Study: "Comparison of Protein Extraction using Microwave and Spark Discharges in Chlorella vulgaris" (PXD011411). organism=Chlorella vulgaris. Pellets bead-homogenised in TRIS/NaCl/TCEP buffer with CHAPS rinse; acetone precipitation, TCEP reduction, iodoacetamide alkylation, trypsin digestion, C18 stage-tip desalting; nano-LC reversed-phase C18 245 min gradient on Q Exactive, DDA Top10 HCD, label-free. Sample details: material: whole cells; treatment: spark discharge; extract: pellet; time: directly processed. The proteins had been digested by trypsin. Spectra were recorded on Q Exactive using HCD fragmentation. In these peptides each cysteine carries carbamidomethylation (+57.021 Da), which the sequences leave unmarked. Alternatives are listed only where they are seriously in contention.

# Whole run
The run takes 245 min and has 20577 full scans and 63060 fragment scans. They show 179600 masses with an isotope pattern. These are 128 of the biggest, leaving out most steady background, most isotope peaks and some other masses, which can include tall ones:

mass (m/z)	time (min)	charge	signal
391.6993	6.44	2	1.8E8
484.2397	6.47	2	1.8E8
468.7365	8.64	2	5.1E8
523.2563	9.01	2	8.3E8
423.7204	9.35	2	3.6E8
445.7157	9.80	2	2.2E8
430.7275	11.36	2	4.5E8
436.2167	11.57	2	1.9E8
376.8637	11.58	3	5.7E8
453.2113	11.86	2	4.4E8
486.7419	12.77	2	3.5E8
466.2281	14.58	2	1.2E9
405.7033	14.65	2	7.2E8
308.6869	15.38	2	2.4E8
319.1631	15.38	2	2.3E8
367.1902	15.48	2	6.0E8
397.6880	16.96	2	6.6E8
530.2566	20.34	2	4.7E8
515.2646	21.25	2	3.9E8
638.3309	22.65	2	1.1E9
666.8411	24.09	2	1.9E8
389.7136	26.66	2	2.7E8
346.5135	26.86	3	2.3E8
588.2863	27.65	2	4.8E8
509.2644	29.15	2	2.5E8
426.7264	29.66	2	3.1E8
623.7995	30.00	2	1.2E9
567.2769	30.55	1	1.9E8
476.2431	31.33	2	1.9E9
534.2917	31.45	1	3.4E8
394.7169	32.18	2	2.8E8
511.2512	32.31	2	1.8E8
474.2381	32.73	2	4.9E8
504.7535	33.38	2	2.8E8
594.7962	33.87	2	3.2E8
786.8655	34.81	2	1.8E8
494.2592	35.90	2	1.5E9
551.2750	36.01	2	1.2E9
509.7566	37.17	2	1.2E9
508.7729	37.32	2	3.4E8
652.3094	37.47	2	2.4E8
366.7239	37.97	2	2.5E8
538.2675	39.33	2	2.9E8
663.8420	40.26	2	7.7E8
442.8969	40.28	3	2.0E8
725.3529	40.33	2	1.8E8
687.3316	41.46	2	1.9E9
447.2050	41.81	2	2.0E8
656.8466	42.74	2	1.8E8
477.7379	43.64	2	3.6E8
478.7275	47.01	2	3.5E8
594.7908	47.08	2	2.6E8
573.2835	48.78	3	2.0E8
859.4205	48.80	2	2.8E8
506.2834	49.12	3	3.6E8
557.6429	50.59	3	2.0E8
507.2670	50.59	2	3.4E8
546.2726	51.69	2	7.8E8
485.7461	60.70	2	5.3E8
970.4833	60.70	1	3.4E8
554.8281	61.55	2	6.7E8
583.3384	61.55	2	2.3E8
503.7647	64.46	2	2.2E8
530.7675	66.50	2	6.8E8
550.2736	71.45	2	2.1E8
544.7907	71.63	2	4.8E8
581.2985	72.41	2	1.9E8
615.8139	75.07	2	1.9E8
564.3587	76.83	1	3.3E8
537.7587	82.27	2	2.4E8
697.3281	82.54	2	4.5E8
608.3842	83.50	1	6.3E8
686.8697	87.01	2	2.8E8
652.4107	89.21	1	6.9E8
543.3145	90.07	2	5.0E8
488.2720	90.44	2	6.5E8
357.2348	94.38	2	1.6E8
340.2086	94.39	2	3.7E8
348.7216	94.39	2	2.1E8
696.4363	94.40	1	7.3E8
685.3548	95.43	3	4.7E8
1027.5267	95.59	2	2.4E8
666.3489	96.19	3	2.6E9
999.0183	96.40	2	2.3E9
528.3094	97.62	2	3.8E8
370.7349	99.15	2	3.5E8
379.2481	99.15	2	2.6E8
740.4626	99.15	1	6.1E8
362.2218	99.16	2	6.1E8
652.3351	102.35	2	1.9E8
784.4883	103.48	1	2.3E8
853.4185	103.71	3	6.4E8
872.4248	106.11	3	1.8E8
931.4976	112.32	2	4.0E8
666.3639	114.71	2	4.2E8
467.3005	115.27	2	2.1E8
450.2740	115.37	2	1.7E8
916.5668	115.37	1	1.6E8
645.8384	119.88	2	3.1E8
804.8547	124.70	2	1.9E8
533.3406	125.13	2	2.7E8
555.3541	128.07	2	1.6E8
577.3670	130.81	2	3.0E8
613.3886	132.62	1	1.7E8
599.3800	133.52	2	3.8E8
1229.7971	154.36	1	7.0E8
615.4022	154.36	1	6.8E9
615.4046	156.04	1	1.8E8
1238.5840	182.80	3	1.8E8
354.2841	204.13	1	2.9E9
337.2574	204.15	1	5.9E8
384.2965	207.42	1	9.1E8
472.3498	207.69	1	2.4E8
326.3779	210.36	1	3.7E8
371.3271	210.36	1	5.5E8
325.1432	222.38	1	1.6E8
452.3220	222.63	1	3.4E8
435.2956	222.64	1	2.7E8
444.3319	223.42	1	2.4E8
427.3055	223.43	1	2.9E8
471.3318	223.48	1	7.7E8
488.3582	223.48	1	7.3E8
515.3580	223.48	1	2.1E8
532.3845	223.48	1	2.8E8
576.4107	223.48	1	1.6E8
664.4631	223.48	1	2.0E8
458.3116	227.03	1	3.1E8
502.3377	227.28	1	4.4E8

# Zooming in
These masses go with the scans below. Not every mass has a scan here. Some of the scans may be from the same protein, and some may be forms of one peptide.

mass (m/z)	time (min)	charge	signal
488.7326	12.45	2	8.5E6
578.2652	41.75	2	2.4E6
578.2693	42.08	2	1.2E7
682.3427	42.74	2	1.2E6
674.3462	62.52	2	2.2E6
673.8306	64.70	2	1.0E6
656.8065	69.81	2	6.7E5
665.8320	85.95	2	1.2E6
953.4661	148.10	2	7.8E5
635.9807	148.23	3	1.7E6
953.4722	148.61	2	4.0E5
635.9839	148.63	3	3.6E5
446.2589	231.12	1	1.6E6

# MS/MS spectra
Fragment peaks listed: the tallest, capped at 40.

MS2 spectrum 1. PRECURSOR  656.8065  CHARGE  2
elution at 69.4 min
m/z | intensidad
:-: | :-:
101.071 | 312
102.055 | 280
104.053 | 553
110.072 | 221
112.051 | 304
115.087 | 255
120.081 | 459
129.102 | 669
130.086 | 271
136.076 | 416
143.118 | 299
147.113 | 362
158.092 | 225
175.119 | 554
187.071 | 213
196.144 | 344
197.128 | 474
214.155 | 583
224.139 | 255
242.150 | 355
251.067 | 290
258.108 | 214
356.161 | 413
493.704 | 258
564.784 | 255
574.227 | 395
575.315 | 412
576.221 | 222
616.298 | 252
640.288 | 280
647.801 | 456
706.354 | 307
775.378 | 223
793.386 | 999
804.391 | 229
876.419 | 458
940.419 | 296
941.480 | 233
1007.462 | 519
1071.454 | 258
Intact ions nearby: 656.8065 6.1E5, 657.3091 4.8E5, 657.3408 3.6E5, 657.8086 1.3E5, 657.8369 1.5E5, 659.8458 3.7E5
Explained peaks:
175.119	y1
575.315	y5
706.354	y6
793.386	y7
940.419	y8
1071.454	y9
242.150	b2
158.092	y1-17
775.378	y7-18
876.419	y8-64
1007.462	y9-64
224.139	b2-18
356.161	b3-17
101.071	a1
214.155	a2
647.801	p-18^2
102.055	E immonium
104.053	M immonium
Candidate: QLMM[Oxidation]SMSEAIR
P(correct): 99%
From: Sedoheptulose-1,7-bisphosphatase, chloroplastic (D9Q98_005810, A0A9D4Z0Y1)

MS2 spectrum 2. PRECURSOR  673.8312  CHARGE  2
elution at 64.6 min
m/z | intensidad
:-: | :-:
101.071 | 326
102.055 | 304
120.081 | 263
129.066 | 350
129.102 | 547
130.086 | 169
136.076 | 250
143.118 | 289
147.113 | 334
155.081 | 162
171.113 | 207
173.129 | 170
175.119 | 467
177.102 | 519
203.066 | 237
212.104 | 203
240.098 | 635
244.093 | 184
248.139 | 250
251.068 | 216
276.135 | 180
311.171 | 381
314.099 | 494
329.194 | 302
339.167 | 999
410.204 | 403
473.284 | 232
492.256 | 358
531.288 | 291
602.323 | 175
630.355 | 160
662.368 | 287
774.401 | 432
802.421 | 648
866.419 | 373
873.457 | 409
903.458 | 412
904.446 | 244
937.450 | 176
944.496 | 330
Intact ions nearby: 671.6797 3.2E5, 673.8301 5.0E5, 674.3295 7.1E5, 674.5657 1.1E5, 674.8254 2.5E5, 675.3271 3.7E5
Explained peaks:
175.119	y1
329.194	y3
492.256	y4
662.368	y6
866.419	y8
937.450	y9
240.098	b2
339.167	b3
410.204	b4
802.421	y8-64
873.457	y9-64
944.496	y10-64
212.104	a2
311.171	a3
101.071	Q immonium
136.076	Y immonium
Candidate: [Gln->pyro-Glu]-QQVAAGM[Oxidation]GIYGPR
P(correct): 99%
From: Sedoheptulose-1,7-bisphosphatase, chloroplastic (D9Q98_005810, A0A9D4Z0Y1)

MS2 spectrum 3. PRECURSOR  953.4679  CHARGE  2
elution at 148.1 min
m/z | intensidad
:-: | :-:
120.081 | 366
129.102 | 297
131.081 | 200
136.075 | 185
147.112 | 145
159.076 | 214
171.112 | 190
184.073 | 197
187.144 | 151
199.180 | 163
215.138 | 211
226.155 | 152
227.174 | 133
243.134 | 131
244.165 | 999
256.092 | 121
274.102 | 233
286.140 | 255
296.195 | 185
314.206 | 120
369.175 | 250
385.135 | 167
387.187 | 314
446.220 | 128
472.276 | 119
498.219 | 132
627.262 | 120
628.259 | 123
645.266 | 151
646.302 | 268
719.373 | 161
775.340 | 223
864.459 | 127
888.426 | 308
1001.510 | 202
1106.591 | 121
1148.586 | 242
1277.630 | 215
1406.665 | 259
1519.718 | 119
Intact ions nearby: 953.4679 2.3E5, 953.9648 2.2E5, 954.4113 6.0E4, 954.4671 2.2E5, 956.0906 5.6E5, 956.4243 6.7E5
Explained peaks:
147.112	y1
244.165	y2
446.220	y4
646.302	y6
775.340	y7
888.426	y8
1001.510	y9
1148.586	y10
1277.630	y11
1406.665	y12
171.112	b2
286.140	b3
387.187	b4
129.102	y1-18
226.155	y2-18
369.175	b4-18
187.144	int TL-28
199.180	int LL-28
215.138	int TL
227.174	int LL
243.134	int LE
256.092	int GDT-18
274.102	int GDT
120.081	F immonium
Candidate: IGDTLEEFLLEAESDPK
P(correct): 99%
From: Sedoheptulose-1,7-bisphosphatase, chloroplastic (D9Q98_005810, A0A9D4Z0Y1)

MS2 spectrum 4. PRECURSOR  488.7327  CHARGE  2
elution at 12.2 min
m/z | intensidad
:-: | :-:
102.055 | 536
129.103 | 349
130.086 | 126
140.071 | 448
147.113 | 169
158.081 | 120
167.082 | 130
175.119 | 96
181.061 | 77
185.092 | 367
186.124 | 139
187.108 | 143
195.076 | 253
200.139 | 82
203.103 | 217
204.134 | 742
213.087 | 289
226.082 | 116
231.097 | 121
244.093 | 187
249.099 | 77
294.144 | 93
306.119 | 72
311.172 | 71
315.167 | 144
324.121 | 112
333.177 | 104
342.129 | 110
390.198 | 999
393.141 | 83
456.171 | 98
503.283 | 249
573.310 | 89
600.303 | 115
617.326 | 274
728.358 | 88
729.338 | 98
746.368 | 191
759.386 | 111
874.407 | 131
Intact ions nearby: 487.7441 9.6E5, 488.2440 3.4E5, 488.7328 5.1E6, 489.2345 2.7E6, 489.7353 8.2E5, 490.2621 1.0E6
Explained peaks:
147.113	y1
204.134	y2
333.177	y3
390.198	y4
503.283	y5
617.326	y6
746.368	y7
231.097	b2
129.103	y1-18
130.086	y1-17
186.124	y2-18
187.108	y2-17
315.167	y3-18
600.303	y6-17
728.358	y7-18
729.338	y7-17
213.087	b2-18
342.129	b3-18
456.171	b4-18
102.055	a1
203.103	a2
226.082	int EN-18
244.093	int EN
Candidate: ETENIGEGK
P(correct): 99%
From: Sedoheptulose-1,7-bisphosphatase, chloroplastic (D9Q98_005810, A0A9D4Z0Y1)

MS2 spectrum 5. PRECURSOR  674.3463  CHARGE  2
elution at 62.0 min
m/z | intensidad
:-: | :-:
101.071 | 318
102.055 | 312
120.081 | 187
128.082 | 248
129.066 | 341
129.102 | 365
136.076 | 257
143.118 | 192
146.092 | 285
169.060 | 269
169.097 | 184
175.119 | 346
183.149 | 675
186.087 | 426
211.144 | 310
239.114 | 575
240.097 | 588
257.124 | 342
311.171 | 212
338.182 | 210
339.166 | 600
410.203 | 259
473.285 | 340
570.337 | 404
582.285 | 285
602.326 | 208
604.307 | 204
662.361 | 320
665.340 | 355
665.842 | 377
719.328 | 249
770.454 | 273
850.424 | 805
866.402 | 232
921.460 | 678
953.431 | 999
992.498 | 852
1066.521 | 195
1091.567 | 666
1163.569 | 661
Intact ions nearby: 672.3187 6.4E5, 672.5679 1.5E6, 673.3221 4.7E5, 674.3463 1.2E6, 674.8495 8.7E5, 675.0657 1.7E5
Explained peaks:
175.119	y1
662.361	y6
850.424	y8
921.460	y9
992.498	y10
1091.567	y11
257.124	b2
239.114	b2-18
240.097	b2-17
338.182	b3-18
339.166	b3-17
410.203	b4-17
101.071	a1
665.340	p-18^2
129.066	int AG
136.076	Y immonium
665.842	p-18^2 iso1
Candidate: QQVAAGMGIYGPR
P(correct): 99%
From: Sedoheptulose-1,7-bisphosphatase, chloroplastic (D9Q98_005810, A0A9D4Z0Y1)
Another precursor seems to contribute: GQPLSFDEAAASR/2 at m/z 674.83, with b2 186.087, y6 604.307, y7 719.328, y8 866.402, y9 953.431, y10 1066.521, y11 1163.569

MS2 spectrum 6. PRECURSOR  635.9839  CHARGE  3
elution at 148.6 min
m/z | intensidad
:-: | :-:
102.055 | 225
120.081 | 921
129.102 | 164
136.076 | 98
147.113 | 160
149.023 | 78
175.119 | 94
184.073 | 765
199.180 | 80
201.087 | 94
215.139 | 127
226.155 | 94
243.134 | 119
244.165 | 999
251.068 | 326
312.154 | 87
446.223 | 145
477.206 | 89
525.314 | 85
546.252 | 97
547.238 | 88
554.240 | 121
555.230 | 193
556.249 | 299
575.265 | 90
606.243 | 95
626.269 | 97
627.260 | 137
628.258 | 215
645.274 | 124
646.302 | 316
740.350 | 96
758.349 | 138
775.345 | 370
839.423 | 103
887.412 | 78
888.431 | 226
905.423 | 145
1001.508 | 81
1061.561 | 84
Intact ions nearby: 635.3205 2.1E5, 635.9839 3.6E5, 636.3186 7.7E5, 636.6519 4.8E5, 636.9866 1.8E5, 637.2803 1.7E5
Same neutral mass as scan 3, at another charge. The peaks in common include scan 3's y1, y2, y4, y6, y7, y8 and y9.
Explained peaks:
147.113	y1
244.165	y2
446.223	y4
575.265	y5
646.302	y6
775.345	y7
888.431	y8
1001.508	y9
758.349	b7
905.423	b8
129.102	y1-18
226.155	y2-18
740.350	b7-18
887.412	b8-18
201.087	int EA
215.139	int TL
243.134	int LE
102.055	E immonium
120.081	F immonium
Candidate: IGDTLEEFLLEAESDPK
P(correct): 99%
From: Sedoheptulose-1,7-bisphosphatase, chloroplastic (D9Q98_005810, A0A9D4Z0Y1)

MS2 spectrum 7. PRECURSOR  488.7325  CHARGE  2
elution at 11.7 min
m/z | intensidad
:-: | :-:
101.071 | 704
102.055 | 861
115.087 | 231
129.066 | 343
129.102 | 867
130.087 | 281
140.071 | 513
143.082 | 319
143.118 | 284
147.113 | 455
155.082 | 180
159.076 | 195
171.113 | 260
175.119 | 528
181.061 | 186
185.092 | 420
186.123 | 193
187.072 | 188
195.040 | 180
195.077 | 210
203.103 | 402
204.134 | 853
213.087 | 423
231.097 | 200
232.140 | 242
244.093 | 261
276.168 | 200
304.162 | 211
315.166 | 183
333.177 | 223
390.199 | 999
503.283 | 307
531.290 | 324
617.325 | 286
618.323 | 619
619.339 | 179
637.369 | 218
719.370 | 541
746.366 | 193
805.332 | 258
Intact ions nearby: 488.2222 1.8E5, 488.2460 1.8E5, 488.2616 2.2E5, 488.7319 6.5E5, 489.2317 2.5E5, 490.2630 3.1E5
The same precursor as scan 4. The peaks in common include that scan's b2, y1, y2, y3, y4, y5, y6 and y7.
Explained peaks:
147.113	y1
204.134	y2
333.177	y3
390.199	y4
503.283	y5
617.325	y6
746.366	y7
231.097	b2
129.102	y1-18
130.087	y1-17
186.123	y2-18
315.166	y3-18
213.087	b2-18
102.055	a1
203.103	a2
244.093	int GEG
Candidate: ETENIGEGK
P(correct): 99%
From: Sedoheptulose-1,7-bisphosphatase, chloroplastic (D9Q98_005810, A0A9D4Z0Y1)

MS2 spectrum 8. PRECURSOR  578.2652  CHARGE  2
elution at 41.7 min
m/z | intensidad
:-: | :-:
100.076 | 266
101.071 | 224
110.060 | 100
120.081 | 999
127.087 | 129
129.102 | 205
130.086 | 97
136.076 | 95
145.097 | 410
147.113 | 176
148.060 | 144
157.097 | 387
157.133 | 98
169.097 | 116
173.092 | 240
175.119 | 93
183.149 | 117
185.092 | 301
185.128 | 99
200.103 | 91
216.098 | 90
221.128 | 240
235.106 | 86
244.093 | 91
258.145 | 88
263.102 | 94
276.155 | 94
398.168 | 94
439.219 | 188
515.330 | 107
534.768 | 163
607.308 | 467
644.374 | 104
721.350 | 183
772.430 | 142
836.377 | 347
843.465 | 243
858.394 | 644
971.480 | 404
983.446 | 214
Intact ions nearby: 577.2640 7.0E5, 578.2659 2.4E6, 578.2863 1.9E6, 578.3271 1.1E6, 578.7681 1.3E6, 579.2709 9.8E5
Explained peaks:
147.113	y1
276.155	y2
439.219	y3
607.308	y5
721.350	y6
836.377	y7
983.446	y8
173.092	b2
129.102	y1-18
130.086	y1-17
258.145	y2-18
145.097	a2
169.097	int PA
235.106	int AY
263.102	int FD
398.168	int DNPA
120.081	F immonium
136.076	Y immonium
Candidate: ATFDNPAYEK
P(correct): 90%
From: Sedoheptulose-1,7-bisphosphatase, chloroplastic (D9Q98_005810, A0A9D4Z0Y1)

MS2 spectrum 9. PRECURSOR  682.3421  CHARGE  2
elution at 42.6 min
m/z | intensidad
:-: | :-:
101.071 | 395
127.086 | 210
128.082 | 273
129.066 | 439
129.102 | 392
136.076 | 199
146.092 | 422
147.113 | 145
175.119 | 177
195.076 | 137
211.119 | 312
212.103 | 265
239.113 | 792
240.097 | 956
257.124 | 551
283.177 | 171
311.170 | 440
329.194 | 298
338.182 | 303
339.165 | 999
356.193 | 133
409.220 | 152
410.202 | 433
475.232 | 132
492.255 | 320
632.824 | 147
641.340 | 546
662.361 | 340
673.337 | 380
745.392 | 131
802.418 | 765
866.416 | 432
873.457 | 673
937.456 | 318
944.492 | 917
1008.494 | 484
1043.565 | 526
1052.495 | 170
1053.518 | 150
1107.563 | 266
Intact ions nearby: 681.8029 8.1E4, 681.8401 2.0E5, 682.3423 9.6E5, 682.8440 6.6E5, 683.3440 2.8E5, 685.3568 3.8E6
Relative to scan 5, this peptide measures about 15.99 Da heavier. Shared peaks include that scan's b2, y1 and y6. Shifted by that mass: scan 5's y8 to 866.416, y9 to 937.456, y10 to 1008.494, y11 to 1107.563.
Explained peaks:
175.119	y1
329.194	y3
492.255	y4
662.361	y6
866.416	y8
937.456	y9
1008.494	y10
1107.563	y11
257.124	b2
356.193	b3
475.232	y4-17
802.418	y8-64
873.457	y9-64
944.492	y10-64
1043.565	y11-64
239.113	b2-18
240.097	b2-17
338.182	b3-18
339.165	b3-17
409.220	b4-18
410.202	b4-17
101.071	a1
673.337	p-18^2
129.066	int AG
136.076	Y immonium
Candidate: QQVAAGM[Oxidation]GIYGPR
P(correct): 99%
From: Sedoheptulose-1,7-bisphosphatase, chloroplastic (D9Q98_005810, A0A9D4Z0Y1)

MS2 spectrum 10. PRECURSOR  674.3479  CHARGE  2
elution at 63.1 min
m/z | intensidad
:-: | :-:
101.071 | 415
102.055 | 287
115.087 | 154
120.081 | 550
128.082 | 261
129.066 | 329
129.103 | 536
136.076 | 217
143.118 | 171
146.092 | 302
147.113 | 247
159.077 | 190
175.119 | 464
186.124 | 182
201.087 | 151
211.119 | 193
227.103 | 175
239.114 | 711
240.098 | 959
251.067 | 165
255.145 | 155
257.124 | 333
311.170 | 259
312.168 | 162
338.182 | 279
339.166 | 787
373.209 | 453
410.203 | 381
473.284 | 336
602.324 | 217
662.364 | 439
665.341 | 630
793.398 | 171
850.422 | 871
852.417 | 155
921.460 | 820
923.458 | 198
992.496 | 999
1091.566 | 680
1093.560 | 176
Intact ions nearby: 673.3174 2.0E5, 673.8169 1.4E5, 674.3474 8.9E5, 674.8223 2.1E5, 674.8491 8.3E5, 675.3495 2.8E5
The same precursor as scan 5. The peaks in common include that scan's b2, y1, y6, y8, y9, y10 and y11.
Explained peaks:
175.119	y1
662.364	y6
793.398	y7
850.422	y8
921.460	y9
992.496	y10
1091.566	y11
257.124	b2
255.145	y2-17
312.168	y3-17
239.114	b2-18
240.098	b2-17
338.182	b3-18
339.166	b3-17
410.203	b4-17
101.071	a1
665.341	p-18^2
129.066	int AG
136.076	Y immonium
Candidate: QQVAAGMGIYGPR
P(correct): 99%
From: Sedoheptulose-1,7-bisphosphatase, chloroplastic (D9Q98_005810, A0A9D4Z0Y1)

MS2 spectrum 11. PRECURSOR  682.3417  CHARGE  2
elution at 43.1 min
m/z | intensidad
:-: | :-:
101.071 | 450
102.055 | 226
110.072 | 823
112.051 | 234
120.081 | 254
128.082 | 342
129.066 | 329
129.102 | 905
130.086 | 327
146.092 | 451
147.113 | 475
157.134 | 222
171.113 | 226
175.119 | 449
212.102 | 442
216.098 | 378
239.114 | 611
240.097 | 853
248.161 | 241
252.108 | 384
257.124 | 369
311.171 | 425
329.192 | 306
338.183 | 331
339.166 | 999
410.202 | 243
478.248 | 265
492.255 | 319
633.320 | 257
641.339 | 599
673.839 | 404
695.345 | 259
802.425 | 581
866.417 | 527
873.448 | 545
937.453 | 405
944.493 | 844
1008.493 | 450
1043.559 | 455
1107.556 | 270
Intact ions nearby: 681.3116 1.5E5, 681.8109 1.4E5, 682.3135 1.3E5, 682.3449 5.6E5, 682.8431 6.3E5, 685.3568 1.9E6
Same precursor as scan 9. Recurring here: that scan's b2, y1, y3, y4, y8, y9, y10 and y11.
Explained peaks:
175.119	y1
329.192	y3
492.255	y4
866.417	y8
937.453	y9
1008.493	y10
1107.556	y11
257.124	b2
944.493	y10-64
1043.559	y11-64
239.114	b2-18
240.097	b2-17
338.183	b3-18
339.166	b3-17
410.202	b4-17
695.345	b8-64
101.071	a1
Candidate: QQVAAGM[Oxidation]GIYGPR
P(correct): 99%
From: Sedoheptulose-1,7-bisphosphatase, chloroplastic (D9Q98_005810, A0A9D4Z0Y1)

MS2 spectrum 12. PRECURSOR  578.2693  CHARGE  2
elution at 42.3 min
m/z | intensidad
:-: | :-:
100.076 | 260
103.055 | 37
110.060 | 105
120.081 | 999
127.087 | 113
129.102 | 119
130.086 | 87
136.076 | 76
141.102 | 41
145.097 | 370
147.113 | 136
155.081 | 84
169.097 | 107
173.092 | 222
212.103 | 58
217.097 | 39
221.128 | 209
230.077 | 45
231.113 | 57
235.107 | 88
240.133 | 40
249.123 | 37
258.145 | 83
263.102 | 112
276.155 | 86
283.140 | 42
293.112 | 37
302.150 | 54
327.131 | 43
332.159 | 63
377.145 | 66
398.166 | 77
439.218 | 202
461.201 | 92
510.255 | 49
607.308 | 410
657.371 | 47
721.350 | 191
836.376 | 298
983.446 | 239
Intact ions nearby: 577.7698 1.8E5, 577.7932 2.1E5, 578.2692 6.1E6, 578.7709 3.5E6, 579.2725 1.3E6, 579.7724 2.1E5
The same precursor as scan 8. The peaks in common include that scan's b2, y1, y2, y3, y5, y6, y7 and y8.
Explained peaks:
147.113	y1
276.155	y2
439.218	y3
510.255	y4
607.308	y5
721.350	y6
836.376	y7
983.446	y8
173.092	b2
129.102	y1-18
130.086	y1-17
258.145	y2-18
155.081	b2-18
302.150	b3-18
145.097	a2
141.102	int PA-28
169.097	int PA
212.103	int NP
221.128	int TF-28
230.077	int DN
231.113	int TF-18
235.107	int AY
249.123	int TF
263.102	int FD
283.140	int NPA
293.112	int YE
327.131	int DNP
332.159	int PAY
377.145	int FDN
398.166	int DNPA
461.201	int PAYE
120.081	F immonium
136.076	Y immonium
Candidate: ATFDNPAYEK
P(correct): 99%
From: Sedoheptulose-1,7-bisphosphatase, chloroplastic (D9Q98_005810, A0A9D4Z0Y1)

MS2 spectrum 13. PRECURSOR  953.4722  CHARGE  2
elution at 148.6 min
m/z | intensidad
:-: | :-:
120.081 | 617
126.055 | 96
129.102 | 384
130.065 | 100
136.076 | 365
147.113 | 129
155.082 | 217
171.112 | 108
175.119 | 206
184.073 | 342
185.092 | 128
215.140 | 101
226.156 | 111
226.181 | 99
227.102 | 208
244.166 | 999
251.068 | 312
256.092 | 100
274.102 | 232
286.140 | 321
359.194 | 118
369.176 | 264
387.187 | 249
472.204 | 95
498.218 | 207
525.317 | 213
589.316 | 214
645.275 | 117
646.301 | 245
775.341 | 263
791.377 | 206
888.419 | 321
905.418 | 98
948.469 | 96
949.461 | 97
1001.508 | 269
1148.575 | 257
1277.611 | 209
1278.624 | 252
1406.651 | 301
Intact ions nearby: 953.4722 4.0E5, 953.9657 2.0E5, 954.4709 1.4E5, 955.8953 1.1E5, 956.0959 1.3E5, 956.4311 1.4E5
The same neutral mass as scan 6, at another charge and at about the same time. Recurring here: that scan's b8, y1, y2, y6, y7, y8 and y9.
Explained peaks:
147.113	y1
244.166	y2
359.194	y3
646.301	y6
775.341	y7
888.419	y8
1001.508	y9
1148.575	y10
1277.611	y11
1406.651	y12
171.112	b2
286.140	b3
387.187	b4
905.418	b8
129.102	y1-18
226.156	y2-18
369.176	b4-18
215.140	int TL
256.092	int GDT-18
274.102	int GDT
120.081	F immonium
1278.624	y11 iso1
Candidate: IGDTLEEFLLEAESDPK
P(correct): 99%
From: Sedoheptulose-1,7-bisphosphatase, chloroplastic (D9Q98_005810, A0A9D4Z0Y1)

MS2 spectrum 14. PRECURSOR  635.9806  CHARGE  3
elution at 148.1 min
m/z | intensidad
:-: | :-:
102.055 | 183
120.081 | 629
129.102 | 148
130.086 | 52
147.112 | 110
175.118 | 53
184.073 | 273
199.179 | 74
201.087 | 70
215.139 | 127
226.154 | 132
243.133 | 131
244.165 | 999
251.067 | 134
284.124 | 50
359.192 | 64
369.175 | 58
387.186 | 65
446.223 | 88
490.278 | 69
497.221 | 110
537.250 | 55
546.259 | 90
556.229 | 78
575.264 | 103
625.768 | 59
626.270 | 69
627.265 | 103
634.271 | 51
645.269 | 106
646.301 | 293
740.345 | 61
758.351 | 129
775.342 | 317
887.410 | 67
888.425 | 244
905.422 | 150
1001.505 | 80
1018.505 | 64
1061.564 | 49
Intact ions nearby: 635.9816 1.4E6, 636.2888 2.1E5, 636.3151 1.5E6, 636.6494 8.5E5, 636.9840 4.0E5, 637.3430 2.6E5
The same neutral mass as scan 3, in a different charge state and at about the same time. Recurring here: that scan's b4, y1, y2, y4, y6, y7, y8 and y9.
Explained peaks:
147.112	y1
244.165	y2
359.192	y3
446.223	y4
575.264	y5
646.301	y6
775.342	y7
888.425	y8
1001.505	y9
387.186	b4
758.351	b7
905.422	b8
1018.505	b9
129.102	y1-18
130.086	y1-17
226.154	y2-18
369.175	b4-18
740.345	b7-18
887.410	b8-18
201.087	int EA
215.139	int TL
243.133	int LE
102.055	E immonium
120.081	F immonium
Candidate: IGDTLEEFLLEAESDPK
P(correct): 99%
From: Sedoheptulose-1,7-bisphosphatase, chloroplastic (D9Q98_005810, A0A9D4Z0Y1)

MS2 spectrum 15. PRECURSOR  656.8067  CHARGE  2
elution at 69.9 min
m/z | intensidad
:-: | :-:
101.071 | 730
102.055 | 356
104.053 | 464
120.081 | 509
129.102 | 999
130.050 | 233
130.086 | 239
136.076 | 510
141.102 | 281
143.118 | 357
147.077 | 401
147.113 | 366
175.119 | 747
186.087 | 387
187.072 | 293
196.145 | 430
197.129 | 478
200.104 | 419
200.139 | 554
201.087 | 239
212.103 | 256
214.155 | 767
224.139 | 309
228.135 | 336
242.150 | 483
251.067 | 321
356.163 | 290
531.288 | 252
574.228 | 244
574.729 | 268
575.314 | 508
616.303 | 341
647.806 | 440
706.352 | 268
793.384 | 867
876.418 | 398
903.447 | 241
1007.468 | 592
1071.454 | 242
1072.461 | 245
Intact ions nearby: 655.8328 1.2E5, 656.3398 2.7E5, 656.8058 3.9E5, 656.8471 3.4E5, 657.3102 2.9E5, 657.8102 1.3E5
Same precursor as scan 1. Shared peaks include that scan's b2, y1, y5, y6, y7 and y9.
Explained peaks:
175.119	y1
575.314	y5
706.352	y6
793.384	y7
1071.454	y9
242.150	b2
876.418	y8-64
1007.468	y9-64
224.139	b2-18
356.163	b3-17
101.071	a1
214.155	a2
647.806	p-18^2
102.055	E immonium
104.053	M immonium
1072.461	y9 iso1
Candidate: QLMM[Oxidation]SMSEAIR
P(correct): 98%
From: Sedoheptulose-1,7-bisphosphatase, chloroplastic (D9Q98_005810, A0A9D4Z0Y1)

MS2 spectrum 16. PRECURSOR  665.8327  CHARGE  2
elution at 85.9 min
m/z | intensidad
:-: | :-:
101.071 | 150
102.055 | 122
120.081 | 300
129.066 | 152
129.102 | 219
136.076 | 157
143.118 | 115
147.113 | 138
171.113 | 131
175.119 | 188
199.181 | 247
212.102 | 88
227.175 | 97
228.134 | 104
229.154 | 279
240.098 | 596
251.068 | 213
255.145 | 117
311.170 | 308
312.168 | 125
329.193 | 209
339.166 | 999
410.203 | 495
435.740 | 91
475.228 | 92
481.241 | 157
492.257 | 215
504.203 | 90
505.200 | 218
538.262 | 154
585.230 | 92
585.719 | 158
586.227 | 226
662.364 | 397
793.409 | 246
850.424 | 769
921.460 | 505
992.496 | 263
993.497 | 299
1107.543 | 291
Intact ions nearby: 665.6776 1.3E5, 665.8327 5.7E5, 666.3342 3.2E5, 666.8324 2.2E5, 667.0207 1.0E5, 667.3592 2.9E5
Relative to scan 2, this peptide measures about 16.00 Da lighter. The peaks in common include that scan's b2, b3, b4, y1, y3, y4 and y6. Shifted by that mass: that scan's y8 to 850.424, y9 to 921.460.
Explained peaks:
175.119	y1
329.193	y3
492.257	y4
662.364	y6
793.409	y7
850.424	y8
921.460	y9
992.496	y10
240.098	b2
339.166	b3
410.203	b4
481.241	b5
538.262	b6
255.145	y2-17
312.168	y3-17
475.228	y4-17
212.102	a2
311.170	a3
129.066	int AG
143.118	int VA-28
171.113	int VA
228.134	int QV
101.071	Q immonium
136.076	Y immonium
993.497	y10 iso1
Candidate: [Gln->pyro-Glu]-QQVAAGMGIYGPR
P(correct): 99%
From: Sedoheptulose-1,7-bisphosphatase, chloroplastic (D9Q98_005810, A0A9D4Z0Y1)

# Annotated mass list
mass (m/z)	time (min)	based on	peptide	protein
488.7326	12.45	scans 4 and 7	ETENIGEGK	Sedoheptulose-1,7-bisphosphatase, chloroplastic (A0A9D4Z0Y1)
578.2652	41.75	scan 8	ATFDNPAYEK	Sedoheptulose-1,7-bisphosphatase, chloroplastic (A0A9D4Z0Y1)
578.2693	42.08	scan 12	ATFDNPAYEK	Sedoheptulose-1,7-bisphosphatase, chloroplastic (A0A9D4Z0Y1)
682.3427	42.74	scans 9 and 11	QQVAAGM[Oxidation]GIYGPR	Sedoheptulose-1,7-bisphosphatase, chloroplastic (A0A9D4Z0Y1)
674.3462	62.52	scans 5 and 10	QQVAAGMGIYGPR	Sedoheptulose-1,7-bisphosphatase, chloroplastic (A0A9D4Z0Y1)
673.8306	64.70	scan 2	[Gln->pyro-Glu]-QQVAAGM[Oxidation]GIYGPR	Sedoheptulose-1,7-bisphosphatase, chloroplastic (A0A9D4Z0Y1)
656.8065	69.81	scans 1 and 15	QLMM[Oxidation]SMSEAIR	Sedoheptulose-1,7-bisphosphatase, chloroplastic (A0A9D4Z0Y1)
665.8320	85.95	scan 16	[Gln->pyro-Glu]-QQVAAGMGIYGPR	Sedoheptulose-1,7-bisphosphatase, chloroplastic (A0A9D4Z0Y1)
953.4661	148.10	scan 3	IGDTLEEFLLEAESDPK	Sedoheptulose-1,7-bisphosphatase, chloroplastic (A0A9D4Z0Y1)
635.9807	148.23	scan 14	IGDTLEEFLLEAESDPK	Sedoheptulose-1,7-bisphosphatase, chloroplastic (A0A9D4Z0Y1)
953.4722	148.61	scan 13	IGDTLEEFLLEAESDPK	Sedoheptulose-1,7-bisphosphatase, chloroplastic (A0A9D4Z0Y1)
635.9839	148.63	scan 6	IGDTLEEFLLEAESDPK	Sedoheptulose-1,7-bisphosphatase, chloroplastic (A0A9D4Z0Y1)
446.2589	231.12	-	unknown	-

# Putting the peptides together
- Scans 1, 2, 3, 4, 5, 6, 7, 8, 9, 10, 11, 12, 13, 14, 15 and 16: 5 peptides of Sedoheptulose-1,7-bisphosphatase, chloroplastic (D9Q98_005810, A0A9D4Z0Y1). These scans cover residues 71-87, 90-100, 202-214, 243-251 and 260-269 of its 386 residues.